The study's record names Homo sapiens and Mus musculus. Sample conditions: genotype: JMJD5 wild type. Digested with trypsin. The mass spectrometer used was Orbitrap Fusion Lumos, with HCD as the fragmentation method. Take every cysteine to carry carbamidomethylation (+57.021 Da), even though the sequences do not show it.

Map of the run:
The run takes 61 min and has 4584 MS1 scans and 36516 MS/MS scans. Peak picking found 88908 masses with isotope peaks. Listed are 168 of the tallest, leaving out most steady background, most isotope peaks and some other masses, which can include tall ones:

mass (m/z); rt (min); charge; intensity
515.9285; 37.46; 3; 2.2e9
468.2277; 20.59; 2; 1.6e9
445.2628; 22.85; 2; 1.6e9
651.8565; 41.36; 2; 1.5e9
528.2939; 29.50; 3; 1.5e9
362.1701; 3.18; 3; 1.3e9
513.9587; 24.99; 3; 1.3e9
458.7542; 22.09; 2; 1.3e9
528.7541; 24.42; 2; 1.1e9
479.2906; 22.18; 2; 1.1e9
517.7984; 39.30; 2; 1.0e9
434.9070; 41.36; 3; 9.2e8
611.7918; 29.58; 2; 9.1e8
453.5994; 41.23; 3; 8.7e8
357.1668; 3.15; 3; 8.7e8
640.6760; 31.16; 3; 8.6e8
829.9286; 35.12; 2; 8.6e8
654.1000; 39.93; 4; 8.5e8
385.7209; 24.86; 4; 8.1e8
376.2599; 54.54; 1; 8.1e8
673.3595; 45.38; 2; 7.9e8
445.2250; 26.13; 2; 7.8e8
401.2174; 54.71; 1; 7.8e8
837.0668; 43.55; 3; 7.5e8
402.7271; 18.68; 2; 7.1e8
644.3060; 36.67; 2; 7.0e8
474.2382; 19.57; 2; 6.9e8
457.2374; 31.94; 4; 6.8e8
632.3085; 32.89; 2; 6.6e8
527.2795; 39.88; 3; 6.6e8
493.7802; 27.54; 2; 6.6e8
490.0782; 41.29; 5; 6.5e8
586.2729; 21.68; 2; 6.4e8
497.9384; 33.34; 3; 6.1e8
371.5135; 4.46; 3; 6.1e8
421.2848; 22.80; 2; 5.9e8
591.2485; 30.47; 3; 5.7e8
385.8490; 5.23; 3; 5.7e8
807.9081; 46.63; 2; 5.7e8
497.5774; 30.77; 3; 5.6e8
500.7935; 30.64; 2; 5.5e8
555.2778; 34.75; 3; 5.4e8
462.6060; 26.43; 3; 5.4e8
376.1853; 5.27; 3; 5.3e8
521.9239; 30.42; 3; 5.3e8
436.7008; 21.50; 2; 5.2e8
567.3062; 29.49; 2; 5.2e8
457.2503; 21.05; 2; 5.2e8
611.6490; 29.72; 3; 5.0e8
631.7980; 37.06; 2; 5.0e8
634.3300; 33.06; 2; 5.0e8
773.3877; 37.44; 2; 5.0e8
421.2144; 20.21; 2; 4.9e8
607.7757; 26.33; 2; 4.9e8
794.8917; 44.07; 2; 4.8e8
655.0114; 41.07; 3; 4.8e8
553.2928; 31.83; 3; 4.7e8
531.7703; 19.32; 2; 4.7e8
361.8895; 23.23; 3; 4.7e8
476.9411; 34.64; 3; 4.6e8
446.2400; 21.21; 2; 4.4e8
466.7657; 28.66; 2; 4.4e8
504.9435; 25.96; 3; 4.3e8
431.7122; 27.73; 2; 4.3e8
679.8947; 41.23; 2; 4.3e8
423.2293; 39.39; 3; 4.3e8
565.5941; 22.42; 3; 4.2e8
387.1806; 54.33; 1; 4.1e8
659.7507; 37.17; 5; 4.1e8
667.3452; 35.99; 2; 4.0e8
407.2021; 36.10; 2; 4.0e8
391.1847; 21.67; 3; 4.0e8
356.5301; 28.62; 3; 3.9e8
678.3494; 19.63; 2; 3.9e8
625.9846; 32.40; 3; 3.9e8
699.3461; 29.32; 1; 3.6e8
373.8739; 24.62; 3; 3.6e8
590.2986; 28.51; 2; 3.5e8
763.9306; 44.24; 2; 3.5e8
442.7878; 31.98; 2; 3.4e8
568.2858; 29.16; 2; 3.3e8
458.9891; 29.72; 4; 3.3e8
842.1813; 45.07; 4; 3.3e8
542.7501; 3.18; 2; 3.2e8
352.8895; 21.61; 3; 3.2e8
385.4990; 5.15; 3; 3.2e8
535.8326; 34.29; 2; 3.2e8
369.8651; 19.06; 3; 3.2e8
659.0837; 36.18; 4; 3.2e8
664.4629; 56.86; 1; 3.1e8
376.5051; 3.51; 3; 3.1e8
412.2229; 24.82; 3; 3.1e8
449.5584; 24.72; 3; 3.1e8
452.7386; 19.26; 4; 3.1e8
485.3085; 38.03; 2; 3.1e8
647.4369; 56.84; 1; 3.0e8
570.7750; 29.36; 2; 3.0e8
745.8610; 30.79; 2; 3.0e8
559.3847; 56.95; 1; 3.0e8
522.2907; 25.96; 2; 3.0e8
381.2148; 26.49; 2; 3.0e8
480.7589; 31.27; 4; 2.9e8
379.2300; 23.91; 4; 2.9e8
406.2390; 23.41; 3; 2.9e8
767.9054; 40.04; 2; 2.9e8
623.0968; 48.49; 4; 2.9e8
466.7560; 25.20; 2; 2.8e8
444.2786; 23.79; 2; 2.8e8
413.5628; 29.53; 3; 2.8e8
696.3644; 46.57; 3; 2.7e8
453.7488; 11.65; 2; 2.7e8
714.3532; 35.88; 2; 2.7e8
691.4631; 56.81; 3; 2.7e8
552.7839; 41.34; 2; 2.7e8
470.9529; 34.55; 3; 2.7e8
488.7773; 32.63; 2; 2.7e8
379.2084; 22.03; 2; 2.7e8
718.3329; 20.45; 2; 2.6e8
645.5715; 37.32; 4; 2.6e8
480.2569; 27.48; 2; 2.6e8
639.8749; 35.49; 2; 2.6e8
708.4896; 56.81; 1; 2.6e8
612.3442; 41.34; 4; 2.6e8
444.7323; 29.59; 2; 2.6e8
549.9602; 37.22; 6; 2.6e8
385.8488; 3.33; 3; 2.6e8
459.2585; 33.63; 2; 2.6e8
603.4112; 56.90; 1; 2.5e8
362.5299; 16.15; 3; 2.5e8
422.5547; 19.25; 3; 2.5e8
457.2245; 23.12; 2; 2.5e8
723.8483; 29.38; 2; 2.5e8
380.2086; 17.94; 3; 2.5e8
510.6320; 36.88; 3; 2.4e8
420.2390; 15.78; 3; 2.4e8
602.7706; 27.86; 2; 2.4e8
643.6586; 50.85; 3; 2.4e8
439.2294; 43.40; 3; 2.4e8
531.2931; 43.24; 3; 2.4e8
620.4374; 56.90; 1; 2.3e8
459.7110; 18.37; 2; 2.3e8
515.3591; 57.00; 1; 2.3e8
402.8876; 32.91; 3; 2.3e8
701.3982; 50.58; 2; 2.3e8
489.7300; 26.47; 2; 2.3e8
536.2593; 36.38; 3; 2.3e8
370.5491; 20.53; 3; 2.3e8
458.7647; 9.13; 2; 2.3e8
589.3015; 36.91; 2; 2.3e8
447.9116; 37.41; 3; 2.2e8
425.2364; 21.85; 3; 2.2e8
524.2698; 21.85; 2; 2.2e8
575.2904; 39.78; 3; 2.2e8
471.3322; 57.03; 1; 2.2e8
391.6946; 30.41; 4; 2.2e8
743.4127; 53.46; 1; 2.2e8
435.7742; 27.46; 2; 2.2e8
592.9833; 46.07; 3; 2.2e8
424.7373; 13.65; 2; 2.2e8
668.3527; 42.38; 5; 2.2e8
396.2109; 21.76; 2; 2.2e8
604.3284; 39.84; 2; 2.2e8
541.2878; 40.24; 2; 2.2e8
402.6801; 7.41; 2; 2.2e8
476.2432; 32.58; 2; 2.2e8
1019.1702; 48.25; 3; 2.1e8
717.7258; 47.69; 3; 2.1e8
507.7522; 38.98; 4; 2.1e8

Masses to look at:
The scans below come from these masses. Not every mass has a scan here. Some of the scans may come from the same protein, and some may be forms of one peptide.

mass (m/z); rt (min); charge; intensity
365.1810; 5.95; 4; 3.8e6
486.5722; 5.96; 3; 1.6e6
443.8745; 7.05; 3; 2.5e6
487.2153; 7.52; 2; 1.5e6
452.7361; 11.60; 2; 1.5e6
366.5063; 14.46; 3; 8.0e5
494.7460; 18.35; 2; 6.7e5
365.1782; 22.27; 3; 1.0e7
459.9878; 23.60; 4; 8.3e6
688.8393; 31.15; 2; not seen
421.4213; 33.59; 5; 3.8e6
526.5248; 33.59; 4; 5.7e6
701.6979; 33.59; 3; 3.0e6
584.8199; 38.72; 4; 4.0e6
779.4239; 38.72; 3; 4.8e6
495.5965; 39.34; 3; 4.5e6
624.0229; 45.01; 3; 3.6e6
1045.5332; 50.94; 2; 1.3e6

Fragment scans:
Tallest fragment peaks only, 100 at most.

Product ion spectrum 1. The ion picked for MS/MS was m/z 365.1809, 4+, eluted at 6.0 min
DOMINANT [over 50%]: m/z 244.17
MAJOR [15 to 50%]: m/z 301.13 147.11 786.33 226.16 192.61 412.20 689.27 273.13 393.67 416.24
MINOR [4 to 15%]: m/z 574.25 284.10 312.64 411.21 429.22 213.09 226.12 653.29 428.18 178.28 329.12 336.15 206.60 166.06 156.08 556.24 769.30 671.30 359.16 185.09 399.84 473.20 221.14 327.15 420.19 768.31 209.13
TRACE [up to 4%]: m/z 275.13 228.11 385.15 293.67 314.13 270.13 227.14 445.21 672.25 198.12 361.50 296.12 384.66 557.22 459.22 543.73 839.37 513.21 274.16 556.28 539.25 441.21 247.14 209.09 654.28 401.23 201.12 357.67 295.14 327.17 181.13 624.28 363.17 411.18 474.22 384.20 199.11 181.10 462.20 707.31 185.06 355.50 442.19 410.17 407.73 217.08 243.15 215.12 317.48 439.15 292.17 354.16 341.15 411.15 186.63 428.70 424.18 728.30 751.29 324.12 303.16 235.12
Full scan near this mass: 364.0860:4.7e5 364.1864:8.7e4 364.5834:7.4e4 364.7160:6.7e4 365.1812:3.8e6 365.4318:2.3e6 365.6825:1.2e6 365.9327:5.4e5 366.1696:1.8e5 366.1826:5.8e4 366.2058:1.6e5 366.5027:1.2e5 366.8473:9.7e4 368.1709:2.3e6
Top candidate: KYHPDTNKDDPK (almost certain)
Matched peaks:
* 147.11 = y1
* 206.60 = b3-NH3^2
* 215.12 = b3^2
* 226.16 = y2-H2O
* 227.14 = y2-NH3
* 244.17 = y2
* 274.16 = b2-H2O
* 292.17 = b2
* 296.12 = internal-PDT-H2O
* 312.64 = b5-NH3^2
* 314.13 = internal-PDT
* 359.16 = internal-KDD
* 363.17 = b6-NH3^2
* 401.23 = a3
* 411.21 = b3-H2O
* 412.20 = b3-NH3
* 420.19 = b7-NH3^2
* 428.18 = internal-PDTN
* 428.70 = b7^2
* 429.22 = b3
* 459.22 = internal-DTNK
* 473.20 = internal-NKDD
* 474.22 = y4
* 513.21 = internal-YHPD
* 556.28 = internal-PDTNK
* 624.28 = b5-NH3
* 671.30 = internal-PDTNKD
* 839.37 = b7-NH3

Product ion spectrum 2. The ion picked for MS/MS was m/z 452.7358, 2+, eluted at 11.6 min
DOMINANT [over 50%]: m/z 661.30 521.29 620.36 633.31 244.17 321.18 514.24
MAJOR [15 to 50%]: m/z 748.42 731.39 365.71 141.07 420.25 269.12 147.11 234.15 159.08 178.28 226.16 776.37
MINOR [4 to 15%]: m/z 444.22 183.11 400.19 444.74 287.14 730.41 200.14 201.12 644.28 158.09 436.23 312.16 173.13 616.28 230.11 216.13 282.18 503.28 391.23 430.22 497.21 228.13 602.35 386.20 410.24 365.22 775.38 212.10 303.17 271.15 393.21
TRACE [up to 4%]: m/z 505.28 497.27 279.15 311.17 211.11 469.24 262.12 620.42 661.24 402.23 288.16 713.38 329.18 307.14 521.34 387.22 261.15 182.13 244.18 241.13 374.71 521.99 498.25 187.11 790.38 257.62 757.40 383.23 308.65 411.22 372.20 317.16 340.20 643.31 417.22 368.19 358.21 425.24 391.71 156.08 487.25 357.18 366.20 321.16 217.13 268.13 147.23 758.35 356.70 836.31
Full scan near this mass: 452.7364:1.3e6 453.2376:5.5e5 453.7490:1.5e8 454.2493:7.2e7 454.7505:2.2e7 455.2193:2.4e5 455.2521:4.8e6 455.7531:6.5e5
Top candidate: RNENFPK (almost certain)
Matched peaks:
* 147.11 = y1
* 226.16 = y2-H2O
* 244.17 = y2
* 257.62 = b4^2
* 271.15 = b2
* 372.20 = a3
* 391.23 = y3
* 400.19 = b3
* 444.22 = precursor-NH3^2
* 497.21 = b4-NH3
* 505.28 = y4
* 514.24 = b4
* 633.31 = a5
* 644.28 = b5-NH3
* 661.30 = b5
* 758.35 = b6

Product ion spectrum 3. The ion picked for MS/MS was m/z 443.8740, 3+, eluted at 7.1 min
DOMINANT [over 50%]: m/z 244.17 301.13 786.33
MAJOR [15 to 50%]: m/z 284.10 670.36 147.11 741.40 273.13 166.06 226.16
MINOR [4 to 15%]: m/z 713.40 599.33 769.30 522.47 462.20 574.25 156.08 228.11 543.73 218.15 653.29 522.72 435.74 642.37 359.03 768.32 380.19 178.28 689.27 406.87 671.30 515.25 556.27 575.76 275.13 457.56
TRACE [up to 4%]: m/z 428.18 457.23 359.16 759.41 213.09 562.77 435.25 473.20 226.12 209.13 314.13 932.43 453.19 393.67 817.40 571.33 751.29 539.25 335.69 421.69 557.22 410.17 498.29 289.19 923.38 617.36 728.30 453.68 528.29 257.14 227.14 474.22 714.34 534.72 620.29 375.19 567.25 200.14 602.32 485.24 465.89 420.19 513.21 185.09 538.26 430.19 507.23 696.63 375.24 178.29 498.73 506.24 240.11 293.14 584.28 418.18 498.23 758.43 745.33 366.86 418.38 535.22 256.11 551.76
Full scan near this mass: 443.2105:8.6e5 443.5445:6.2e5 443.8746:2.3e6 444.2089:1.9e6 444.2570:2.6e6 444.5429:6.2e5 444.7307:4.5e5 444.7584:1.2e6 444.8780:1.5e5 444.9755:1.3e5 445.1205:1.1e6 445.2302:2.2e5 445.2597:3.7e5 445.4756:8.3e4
Relative to scan 1, this peptide measures about 128.09 Da lighter. Recurring here: scan 1's y1, y2 and y4. Moved by the same mass: scan 1's b3 to 301.13 (b2 here).
Top candidate: YHPDTNKDDPK (almost certain)
Matched peaks:
* 147.11 = y1
* 226.16 = y2-H2O
* 227.14 = y2-NH3
* 244.17 = y2
* 273.13 = a2
* 301.13 = b2
* 314.13 = internal-PDT
* 359.16 = internal-KDD
* 420.19 = b7-NH3^2
* 428.18 = internal-PDTN
* 473.20 = internal-NKDD
* 474.22 = y4
* 506.24 = y9-H2O^2
* 513.21 = b4
* 515.25 = y9^2
* 534.72 = b9-H2O^2
* 535.22 = b9-NH3^2
* 543.73 = b9^2
* 556.27 = internal-PDTNK
* 602.32 = y5
* 671.30 = internal-PDTNKD
* 728.30 = b6
* 817.40 = y7
* 932.43 = y8
Probable second peptide in the scan: NRSIGAAAK (2+), giving y2 218.15, y3 289.19, b5 528.29, b6 599.33, y7 617.36, b7 670.36, b8 741.40

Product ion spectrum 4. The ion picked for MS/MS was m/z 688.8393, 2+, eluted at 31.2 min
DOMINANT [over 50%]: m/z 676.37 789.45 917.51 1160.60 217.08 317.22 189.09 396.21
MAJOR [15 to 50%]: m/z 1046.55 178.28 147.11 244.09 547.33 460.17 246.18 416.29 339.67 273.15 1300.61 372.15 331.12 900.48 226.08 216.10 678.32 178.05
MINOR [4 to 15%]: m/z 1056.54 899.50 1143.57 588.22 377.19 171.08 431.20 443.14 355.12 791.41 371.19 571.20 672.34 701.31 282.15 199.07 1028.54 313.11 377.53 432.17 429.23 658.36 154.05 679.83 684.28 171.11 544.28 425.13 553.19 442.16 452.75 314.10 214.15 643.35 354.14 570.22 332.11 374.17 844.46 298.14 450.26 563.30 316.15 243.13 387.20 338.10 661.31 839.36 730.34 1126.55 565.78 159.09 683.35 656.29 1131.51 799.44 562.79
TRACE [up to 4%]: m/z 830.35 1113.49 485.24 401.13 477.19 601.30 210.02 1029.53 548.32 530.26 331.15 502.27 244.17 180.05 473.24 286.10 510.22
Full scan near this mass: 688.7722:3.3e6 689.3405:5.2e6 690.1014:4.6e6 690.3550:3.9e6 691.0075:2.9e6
Top candidate: SENEQIEMVAVK (almost certain)
Matched peaks:
* 147.11 = y1
* 171.11 = internal-VA
* 189.09 = a2
* 199.07 = b2-H2O
* 216.10 = internal-EN-CO
* 217.08 = b2
* 226.08 = internal-EN-H2O
* 243.13 = internal-IE
* 244.09 = internal-EN
* 246.18 = y2
* 313.11 = b3-H2O
* 314.10 = b3-NH3
* 317.22 = y3
* 331.12 = b3
* 354.14 = internal-NEQ-H2O
* 371.19 = internal-EQI
* 372.15 = internal-NEQ
* 374.17 = internal-IEM
* 416.29 = y4
* 431.20 = internal-EMVA
* 432.17 = a4
* 442.16 = b4-H2O
* 443.14 = b4-NH3
* 450.26 = y8-H2O^2
* 460.17 = b4
* 473.24 = internal-IEMV
* 485.24 = internal-NEQI
* 547.33 = y5
* 570.22 = b5-H2O
* 571.20 = b5-NH3
* 588.22 = b5
* 658.36 = y6-H2O
* 676.37 = y6
* 679.83 = precursor-H2O^2
* 684.28 = b6-NH3
* 701.31 = b6
* 789.45 = y7
* 830.35 = b7
* 899.50 = y8-H2O
* 900.48 = y8-NH3
* 917.51 = y8
* 1028.54 = y9-H2O
* 1029.53 = y9-NH3
* 1046.55 = y9
* 1113.49 = b10-H2O
* 1143.57 = y10-NH3
* 1160.60 = y10

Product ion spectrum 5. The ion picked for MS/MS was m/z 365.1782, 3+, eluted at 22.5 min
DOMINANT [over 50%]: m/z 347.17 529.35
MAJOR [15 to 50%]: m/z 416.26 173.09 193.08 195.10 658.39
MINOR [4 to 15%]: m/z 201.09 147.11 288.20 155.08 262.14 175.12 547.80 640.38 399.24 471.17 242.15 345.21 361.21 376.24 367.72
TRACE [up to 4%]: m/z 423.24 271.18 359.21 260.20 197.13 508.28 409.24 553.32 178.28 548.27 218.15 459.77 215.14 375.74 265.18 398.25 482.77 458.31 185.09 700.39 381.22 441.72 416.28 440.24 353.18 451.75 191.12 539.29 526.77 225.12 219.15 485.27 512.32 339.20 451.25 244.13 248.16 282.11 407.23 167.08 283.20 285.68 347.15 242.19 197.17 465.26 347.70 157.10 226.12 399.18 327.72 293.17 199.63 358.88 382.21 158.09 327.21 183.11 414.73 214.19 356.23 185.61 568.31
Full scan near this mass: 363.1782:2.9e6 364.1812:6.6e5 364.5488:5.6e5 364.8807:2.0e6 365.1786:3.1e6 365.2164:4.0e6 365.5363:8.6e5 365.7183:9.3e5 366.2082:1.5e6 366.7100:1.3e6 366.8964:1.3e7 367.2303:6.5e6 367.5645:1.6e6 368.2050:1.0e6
Top candidate: no peptide assigned

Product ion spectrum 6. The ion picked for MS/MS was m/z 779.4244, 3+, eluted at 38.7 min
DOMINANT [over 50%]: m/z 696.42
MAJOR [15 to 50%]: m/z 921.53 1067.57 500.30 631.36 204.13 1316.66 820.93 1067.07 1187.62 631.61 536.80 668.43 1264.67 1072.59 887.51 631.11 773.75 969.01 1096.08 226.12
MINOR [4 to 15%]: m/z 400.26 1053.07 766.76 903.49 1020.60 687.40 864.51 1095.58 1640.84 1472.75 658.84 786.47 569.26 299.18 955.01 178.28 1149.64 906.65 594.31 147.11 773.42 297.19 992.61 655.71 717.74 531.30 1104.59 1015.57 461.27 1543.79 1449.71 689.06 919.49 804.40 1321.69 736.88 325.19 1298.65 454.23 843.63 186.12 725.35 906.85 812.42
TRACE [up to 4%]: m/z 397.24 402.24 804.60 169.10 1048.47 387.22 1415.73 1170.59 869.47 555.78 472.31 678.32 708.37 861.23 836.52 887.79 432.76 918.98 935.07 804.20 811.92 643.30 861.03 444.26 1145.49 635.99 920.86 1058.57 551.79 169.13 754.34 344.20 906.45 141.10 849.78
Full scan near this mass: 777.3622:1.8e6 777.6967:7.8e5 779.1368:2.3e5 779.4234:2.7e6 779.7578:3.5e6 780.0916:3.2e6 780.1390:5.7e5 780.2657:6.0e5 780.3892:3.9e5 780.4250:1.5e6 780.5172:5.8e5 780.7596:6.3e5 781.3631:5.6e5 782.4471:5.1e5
Top candidate: RVMIPVPAGVEDGQTVRMPVGK (almost certain)
Matched peaks:
* 141.10 = internal-PA-CO
* 147.11 = y1
* 169.10 = internal-PA
* 186.12 = y2-H2O
* 204.13 = y2
* 226.12 = internal-PAG
* 299.18 = b5^2
* 325.19 = internal-VPAG
* 344.20 = y6^2
* 387.22 = b3
* 397.24 = b7^2
* 400.26 = y4
* 432.76 = b8^2
* 444.26 = y8^2
* 454.23 = internal-PAGVE
* 461.27 = b9^2
* 472.31 = a4
* 500.30 = b4
* 531.30 = y5
* 536.80 = y10^2
* 569.26 = internal-PAGVED
* 594.31 = y11^2
* 658.84 = y12^2
* 668.43 = a6
* 687.40 = y6
* 696.42 = b6
* 708.37 = y13^2
* 736.88 = y14^2
* 773.42 = precursor-H2O^3
* 773.75 = precursor-NH3^3
* 786.47 = y7
* 811.92 = y16-H2O^2
* 812.42 = y16-NH3^2
* 820.93 = y16^2
* 836.52 = a8
* 864.51 = b8
* 887.51 = y8
* 903.49 = b17^2
* 918.98 = y18^2
* 919.49 = y18^2 iso1
* 921.53 = b9
* 969.01 = b18^2
* 992.61 = a10
* 1015.57 = y9
* 1020.60 = b10
* 1067.07 = b20^2
* 1067.57 = b20^2 iso1
* 1072.59 = y10
* 1095.58 = b21^2
* 1096.08 = b21^2 iso1
* 1149.64 = b11
* 1170.59 = y11-NH3
* 1187.62 = y11
* 1264.67 = b12
* 1298.65 = y12-H2O
* 1316.66 = y12
* 1321.69 = b13
* 1415.73 = y13
* 1472.75 = y14
* 1543.79 = y15
* 1640.84 = y16

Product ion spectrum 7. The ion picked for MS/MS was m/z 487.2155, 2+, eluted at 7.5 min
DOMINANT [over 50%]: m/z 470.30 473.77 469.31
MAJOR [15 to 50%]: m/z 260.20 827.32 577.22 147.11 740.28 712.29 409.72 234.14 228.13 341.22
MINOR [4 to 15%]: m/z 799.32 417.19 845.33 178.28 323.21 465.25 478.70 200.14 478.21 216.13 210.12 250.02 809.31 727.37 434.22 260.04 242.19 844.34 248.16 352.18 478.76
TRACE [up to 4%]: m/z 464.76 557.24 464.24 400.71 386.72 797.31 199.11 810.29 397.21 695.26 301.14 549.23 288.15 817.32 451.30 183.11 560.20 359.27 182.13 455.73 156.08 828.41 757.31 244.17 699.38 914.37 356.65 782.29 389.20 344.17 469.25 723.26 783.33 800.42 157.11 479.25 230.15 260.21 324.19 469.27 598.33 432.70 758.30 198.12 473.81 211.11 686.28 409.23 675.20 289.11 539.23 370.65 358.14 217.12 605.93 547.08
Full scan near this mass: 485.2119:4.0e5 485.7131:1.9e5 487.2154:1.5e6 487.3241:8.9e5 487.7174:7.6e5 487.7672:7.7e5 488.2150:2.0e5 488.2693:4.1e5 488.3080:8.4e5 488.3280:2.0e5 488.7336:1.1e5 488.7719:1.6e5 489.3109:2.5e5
Top candidate: RMECYSK (almost certain)
Matched peaks:
* 147.11 = y1
* 216.13 = y2-H2O
* 217.12 = y2-NH3
* 234.14 = y2
* 288.15 = b2
* 289.11 = b4^2
* 370.65 = b5^2
* 389.20 = a3
* 397.21 = y3
* 417.19 = b3
* 478.21 = precursor-H2O^2
* 478.70 = precursor-NH3^2
* 539.23 = y4-H2O
* 549.23 = a4
* 557.24 = y4
* 560.20 = b4-NH3
* 577.22 = b4
* 686.28 = y5
* 712.29 = a5
* 723.26 = b5-NH3
* 740.28 = b5
* 799.32 = a6
* 809.31 = b6-H2O
* 810.29 = b6-NH3
* 817.32 = y6
* 827.32 = b6

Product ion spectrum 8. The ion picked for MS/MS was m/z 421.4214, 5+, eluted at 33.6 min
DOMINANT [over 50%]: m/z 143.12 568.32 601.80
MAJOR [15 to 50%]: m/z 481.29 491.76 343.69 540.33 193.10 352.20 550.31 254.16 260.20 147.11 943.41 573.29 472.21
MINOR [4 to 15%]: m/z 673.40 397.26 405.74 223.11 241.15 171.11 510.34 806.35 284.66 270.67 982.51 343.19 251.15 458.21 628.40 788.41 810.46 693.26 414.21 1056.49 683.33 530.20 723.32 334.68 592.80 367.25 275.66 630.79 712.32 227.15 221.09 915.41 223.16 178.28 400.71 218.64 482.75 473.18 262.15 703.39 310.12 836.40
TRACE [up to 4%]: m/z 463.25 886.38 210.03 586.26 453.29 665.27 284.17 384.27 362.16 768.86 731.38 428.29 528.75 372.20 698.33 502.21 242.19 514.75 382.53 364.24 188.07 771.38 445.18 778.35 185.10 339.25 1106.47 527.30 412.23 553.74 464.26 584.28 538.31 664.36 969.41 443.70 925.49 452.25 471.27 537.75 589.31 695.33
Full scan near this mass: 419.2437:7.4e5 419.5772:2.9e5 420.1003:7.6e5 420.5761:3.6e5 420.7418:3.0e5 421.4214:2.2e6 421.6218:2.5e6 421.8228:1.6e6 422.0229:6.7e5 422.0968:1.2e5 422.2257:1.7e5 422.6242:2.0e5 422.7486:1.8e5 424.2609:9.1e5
Top candidate: GIPRINSYGYGDHYIHIK (almost certain)
Matched peaks:
* 143.12 = a2
* 147.11 = y1
* 171.11 = b2
* 242.19 = y2-H2O
* 260.20 = y2
* 310.12 = internal-GDH
* 364.24 = internal-IHI
* 367.25 = internal-IPR
* 382.53 = y9^3
* 397.26 = y3
* 405.74 = y6^2
* 414.21 = internal-HYI
* 463.25 = y7^2
* 471.27 = internal-RINS
* 473.18 = internal-YGDH
* 481.29 = internal-PRIN
* 482.75 = y8-H2O^2
* 491.76 = y8^2
* 510.34 = y4
* 527.30 = internal-YIHI
* 568.32 = internal-PRINS
* 573.29 = y9^2
* 592.80 = y10-H2O^2
* 601.80 = y10^2
* 673.40 = y5
* 683.33 = y11^2
* 731.38 = internal-PRINSY
* 810.46 = y6
* 925.49 = y7
* 982.51 = y8

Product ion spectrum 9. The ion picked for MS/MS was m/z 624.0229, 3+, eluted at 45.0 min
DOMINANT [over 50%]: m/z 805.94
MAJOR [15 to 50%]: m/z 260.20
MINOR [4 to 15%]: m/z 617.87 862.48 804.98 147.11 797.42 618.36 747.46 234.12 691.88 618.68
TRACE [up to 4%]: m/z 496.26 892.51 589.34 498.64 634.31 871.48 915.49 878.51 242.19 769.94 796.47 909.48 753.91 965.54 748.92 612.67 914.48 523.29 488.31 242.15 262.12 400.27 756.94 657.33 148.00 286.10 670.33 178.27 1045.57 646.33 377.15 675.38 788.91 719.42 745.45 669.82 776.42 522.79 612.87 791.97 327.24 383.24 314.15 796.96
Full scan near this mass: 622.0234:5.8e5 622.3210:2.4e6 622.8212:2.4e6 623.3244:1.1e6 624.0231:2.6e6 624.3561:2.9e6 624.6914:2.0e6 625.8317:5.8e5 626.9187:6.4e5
Top candidate: NFDLRPGVIVRDLDLK (highly likely)
Matched peaks:
* 147.11 = y1
* 234.12 = a2
* 242.19 = y2-H2O
* 260.20 = y2
* 262.12 = b2
* 377.15 = b3
* 488.31 = y4
* 498.64 = y13^3
* 612.87 = y11^2
* 646.33 = b5
* 691.88 = b12^2
* 747.46 = y13^2
* 796.47 = y14-NH3^2
* 797.42 = b14-NH3^2
* 804.98 = y14^2
* 805.94 = b14^2
* 862.48 = b15^2
* 878.51 = y15^2

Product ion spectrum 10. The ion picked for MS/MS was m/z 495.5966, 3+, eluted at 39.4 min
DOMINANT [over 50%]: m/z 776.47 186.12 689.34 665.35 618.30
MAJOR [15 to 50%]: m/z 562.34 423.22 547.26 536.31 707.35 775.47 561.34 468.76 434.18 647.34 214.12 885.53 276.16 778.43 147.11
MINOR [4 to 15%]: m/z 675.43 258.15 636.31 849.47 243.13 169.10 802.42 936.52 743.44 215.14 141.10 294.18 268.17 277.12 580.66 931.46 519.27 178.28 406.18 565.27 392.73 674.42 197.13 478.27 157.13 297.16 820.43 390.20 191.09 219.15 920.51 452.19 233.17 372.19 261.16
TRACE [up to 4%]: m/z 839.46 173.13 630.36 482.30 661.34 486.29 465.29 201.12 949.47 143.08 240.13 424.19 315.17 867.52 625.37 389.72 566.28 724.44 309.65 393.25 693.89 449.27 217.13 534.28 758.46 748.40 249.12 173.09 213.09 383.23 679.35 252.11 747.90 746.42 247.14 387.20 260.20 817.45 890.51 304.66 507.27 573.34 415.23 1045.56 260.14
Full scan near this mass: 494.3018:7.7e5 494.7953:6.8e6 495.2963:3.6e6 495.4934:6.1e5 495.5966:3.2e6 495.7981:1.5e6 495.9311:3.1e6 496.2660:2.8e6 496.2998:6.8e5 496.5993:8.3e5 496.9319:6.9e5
Top candidate: EANHLAAIEIFEK (almost certain)
Matched peaks:
* 143.08 = internal-AA
* 147.11 = y1
* 173.09 = a2
* 215.14 = internal-IE-CO
* 233.17 = internal-IF-CO
* 243.13 = internal-IE
* 249.12 = internal-FE-CO
* 252.11 = internal-NH
* 258.15 = y2-H2O
* 261.16 = internal-IF
* 276.16 = y2
* 277.12 = internal-FE
* 309.65 = b6-H2O^2
* 372.19 = internal-EIF-H2O
* 389.72 = y6^2
* 390.20 = internal-EIF
* 423.22 = y3
* 424.19 = a4
* 434.18 = b4-H2O
* 452.19 = b4
* 536.31 = y4
* 547.26 = b5-H2O
* 565.27 = b5
* 618.30 = b6-H2O
* 636.31 = b6
* 647.34 = y5-H2O
* 665.35 = y5
* 679.35 = a7
* 689.34 = b7-H2O
* 707.35 = b7
* 778.43 = y6
* 802.42 = b8-H2O
* 820.43 = b8
* 849.47 = y7
* 920.51 = y8
* 931.46 = b9-H2O
* 949.47 = b9
Probable second peptide in the scan: NVTLPAVFK (2+), giving b2 214.12, y2 294.18, b3 315.17, y3 393.25, y5 561.34, y6 674.42, y7 775.47

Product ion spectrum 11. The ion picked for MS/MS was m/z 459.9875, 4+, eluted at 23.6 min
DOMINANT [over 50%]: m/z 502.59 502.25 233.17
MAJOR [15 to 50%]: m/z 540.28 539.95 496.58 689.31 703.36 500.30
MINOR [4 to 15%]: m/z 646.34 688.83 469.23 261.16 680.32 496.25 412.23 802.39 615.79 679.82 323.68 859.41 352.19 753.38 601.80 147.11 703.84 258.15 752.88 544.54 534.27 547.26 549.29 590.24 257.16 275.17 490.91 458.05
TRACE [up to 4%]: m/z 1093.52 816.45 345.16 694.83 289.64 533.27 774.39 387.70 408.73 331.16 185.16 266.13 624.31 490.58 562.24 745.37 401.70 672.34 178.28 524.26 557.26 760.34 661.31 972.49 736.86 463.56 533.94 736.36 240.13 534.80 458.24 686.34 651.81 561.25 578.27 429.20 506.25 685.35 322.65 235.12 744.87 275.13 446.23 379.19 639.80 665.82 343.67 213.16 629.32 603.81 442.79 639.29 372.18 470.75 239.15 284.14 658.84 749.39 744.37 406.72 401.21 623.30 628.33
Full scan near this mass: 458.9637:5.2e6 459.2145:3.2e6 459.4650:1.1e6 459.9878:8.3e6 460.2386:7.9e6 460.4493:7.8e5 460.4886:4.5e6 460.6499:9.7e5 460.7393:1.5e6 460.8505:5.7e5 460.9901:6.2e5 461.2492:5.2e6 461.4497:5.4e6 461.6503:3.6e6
Top candidate: no confident match

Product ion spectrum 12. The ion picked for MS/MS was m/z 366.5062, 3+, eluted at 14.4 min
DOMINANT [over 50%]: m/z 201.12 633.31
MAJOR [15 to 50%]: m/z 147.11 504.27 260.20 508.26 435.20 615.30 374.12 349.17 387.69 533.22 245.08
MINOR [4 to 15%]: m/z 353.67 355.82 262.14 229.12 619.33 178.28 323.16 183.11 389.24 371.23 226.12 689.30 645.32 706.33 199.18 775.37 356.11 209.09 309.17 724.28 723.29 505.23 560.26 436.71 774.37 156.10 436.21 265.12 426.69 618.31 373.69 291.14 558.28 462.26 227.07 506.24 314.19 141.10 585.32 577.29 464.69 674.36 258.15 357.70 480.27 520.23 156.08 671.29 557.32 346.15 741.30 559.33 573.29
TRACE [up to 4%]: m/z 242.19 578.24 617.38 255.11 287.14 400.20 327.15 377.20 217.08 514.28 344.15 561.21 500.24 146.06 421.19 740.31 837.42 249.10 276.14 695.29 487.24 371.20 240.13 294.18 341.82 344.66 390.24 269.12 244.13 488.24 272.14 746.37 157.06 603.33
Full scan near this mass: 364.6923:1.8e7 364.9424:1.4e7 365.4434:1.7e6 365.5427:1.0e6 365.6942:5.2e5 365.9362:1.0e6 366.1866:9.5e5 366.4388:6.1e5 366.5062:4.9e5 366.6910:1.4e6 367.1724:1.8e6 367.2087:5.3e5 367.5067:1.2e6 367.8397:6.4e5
Top candidate: DLYERCNK (almost certain)
Matched peaks:
* 147.11 = y1
* 201.12 = a2
* 229.12 = b2
* 244.13 = y2-NH3
* 344.66 = y5-H2O^2
* 353.67 = y5^2
* 421.19 = y3
* 426.69 = y6-NH3^2
* 435.20 = y6^2
* 560.26 = y4-NH3
* 577.29 = y4
* 689.30 = y5-NH3
* 706.33 = y5
Probable second peptide in the scan: DRVHHEPQLSDK (4+), giving y2 262.14, b2 272.14, y3 349.17, b3 371.20, y4 462.26, b4 508.26, b5 645.32, b6 774.37

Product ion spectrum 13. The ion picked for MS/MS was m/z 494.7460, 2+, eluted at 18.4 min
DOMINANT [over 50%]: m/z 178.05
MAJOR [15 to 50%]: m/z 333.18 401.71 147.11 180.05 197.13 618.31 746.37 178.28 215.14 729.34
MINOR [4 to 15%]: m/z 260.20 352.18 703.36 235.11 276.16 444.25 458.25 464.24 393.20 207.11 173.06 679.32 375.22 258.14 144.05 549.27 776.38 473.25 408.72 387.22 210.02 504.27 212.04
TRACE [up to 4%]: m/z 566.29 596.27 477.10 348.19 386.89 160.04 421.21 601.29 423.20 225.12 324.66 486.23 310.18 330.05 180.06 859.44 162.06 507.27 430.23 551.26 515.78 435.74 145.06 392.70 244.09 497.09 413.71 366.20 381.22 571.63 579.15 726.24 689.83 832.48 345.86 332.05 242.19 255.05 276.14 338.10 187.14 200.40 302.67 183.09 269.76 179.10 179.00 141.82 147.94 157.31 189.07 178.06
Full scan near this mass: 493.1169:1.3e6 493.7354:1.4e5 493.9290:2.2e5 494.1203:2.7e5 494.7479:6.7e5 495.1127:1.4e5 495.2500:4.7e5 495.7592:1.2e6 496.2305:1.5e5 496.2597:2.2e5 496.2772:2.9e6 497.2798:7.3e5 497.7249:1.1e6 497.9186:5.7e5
Top candidate: [+43.0058]-ELHQQYK (highly likely)
Matched peaks:
* 145.06 = a1
* 147.11 = y1
* 173.06 = b1
* 258.14 = a2
* 310.18 = y2
* 352.18 = y5^2
* 408.72 = y6^2
* 421.21 = y3-NH3
* 423.20 = b3
* 486.23 = precursor-NH3^2
* 549.27 = y4-NH3
* 551.26 = b4
* 566.29 = y4
* 679.32 = b5
* 703.36 = y5

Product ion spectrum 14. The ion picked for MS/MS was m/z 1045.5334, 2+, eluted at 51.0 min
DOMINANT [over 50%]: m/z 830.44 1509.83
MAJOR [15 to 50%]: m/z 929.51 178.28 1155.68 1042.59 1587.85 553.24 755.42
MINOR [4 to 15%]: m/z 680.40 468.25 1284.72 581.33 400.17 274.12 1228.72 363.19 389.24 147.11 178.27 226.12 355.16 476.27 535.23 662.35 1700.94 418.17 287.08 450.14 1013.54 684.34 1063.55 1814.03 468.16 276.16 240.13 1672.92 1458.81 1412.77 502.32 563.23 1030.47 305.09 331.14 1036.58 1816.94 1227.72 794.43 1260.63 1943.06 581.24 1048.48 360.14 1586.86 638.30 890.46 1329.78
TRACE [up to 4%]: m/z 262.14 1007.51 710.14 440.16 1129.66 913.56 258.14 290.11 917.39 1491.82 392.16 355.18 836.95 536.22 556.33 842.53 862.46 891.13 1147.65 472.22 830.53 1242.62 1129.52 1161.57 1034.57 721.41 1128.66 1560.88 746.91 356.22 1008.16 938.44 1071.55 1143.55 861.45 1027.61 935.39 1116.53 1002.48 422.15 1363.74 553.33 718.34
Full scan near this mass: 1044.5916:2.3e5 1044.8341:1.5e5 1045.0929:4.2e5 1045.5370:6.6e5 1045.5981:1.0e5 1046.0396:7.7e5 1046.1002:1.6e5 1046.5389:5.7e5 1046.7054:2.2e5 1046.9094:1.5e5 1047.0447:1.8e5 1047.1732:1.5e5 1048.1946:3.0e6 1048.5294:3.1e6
Top candidate: LCGSYPQELIVPAWITDK (almost certain)
Matched peaks:
* 147.11 = y1
* 226.12 = internal-PQ
* 262.14 = y2
* 274.12 = b2
* 287.08 = internal-CGS-H2O
* 305.09 = internal-CGS
* 331.14 = b3
* 355.16 = internal-PQE
* 356.22 = internal-ELI
* 363.19 = y3
* 400.17 = b4-H2O
* 418.17 = b4
* 468.16 = internal-CGSY
* 468.25 = internal-PQEL
* 476.27 = y4
* 553.24 = a5
* 563.23 = b5-H2O
* 581.24 = b5
* 581.33 = internal-PQELI
* 662.35 = y5
* 680.40 = internal-PQELIV
* 684.34 = internal-PAWITD
* 746.91 = y13-NH3^2
* 755.42 = y13^2
* 830.44 = y7
* 836.95 = y14^2
* 917.39 = b8-H2O
* 929.51 = y8
* 935.39 = b8
* 1030.47 = b9-H2O
* 1042.59 = y9
* 1048.48 = b9
* 1143.55 = b10-H2O
* 1155.68 = y10
* 1161.57 = b10
* 1242.62 = b11-H2O
* 1260.63 = b11
* 1284.72 = y11
* 1412.77 = y12
* 1491.82 = y13-H2O
* 1509.83 = y13
* 1816.94 = y16

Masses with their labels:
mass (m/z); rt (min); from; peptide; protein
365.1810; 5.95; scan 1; KYHPDTNKDDPK; DNAJA3
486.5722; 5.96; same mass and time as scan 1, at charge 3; KYHPDTNKDDPK; DNAJA3
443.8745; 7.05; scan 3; YHPDTNKDDPK; DNAJA3
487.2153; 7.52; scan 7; RMECYSK; N4BP2
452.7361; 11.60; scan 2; RNENFPK; N4BP2
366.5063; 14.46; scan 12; DLYERCNK; N4BP2
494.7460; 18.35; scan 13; [+43.0058]-ELHQQYK; KDM1A
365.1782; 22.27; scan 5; not assigned; -
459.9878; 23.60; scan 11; not assigned; -
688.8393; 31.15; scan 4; SENEQIEMVAVK; N4BP2
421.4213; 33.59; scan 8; GIPRINSYGYGDHYIHIK; DNAJA3
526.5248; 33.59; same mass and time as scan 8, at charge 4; GIPRINSYGYGDHYIHIK; DNAJA3
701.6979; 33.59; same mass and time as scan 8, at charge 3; GIPRINSYGYGDHYIHIK; DNAJA3
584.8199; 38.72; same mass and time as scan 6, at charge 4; RVMIPVPAGVEDGQTVRMPVGK; DNAJA3
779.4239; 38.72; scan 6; RVMIPVPAGVEDGQTVRMPVGK; DNAJA3
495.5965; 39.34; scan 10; EANHLAAIEIFEK; N4BP2
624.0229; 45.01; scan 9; NFDLRPGVIVRDLDLK; MAT2A (or a close relative)
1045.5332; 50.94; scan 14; LCGSYPQELIVPAWITDK; MTMR3

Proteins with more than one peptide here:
- Scans 1, 3, 6 and 8: 4 peptides of DnaJ homolog subfamily A member 3, mitochondrial (DNAJA3, Q96EY1). These scans cover residues 119-130, 303-324 and 392-409 of its 480 residues.
- Scans 2, 4, 7, 10 and 12: 5 peptides of NEDD4-binding protein 2 (N4BP2, Q86UW6). These scans cover residues 698-709, 1109-1116, 1313-1319, 1633-1639 and 1668-1680 of its 1770 residues.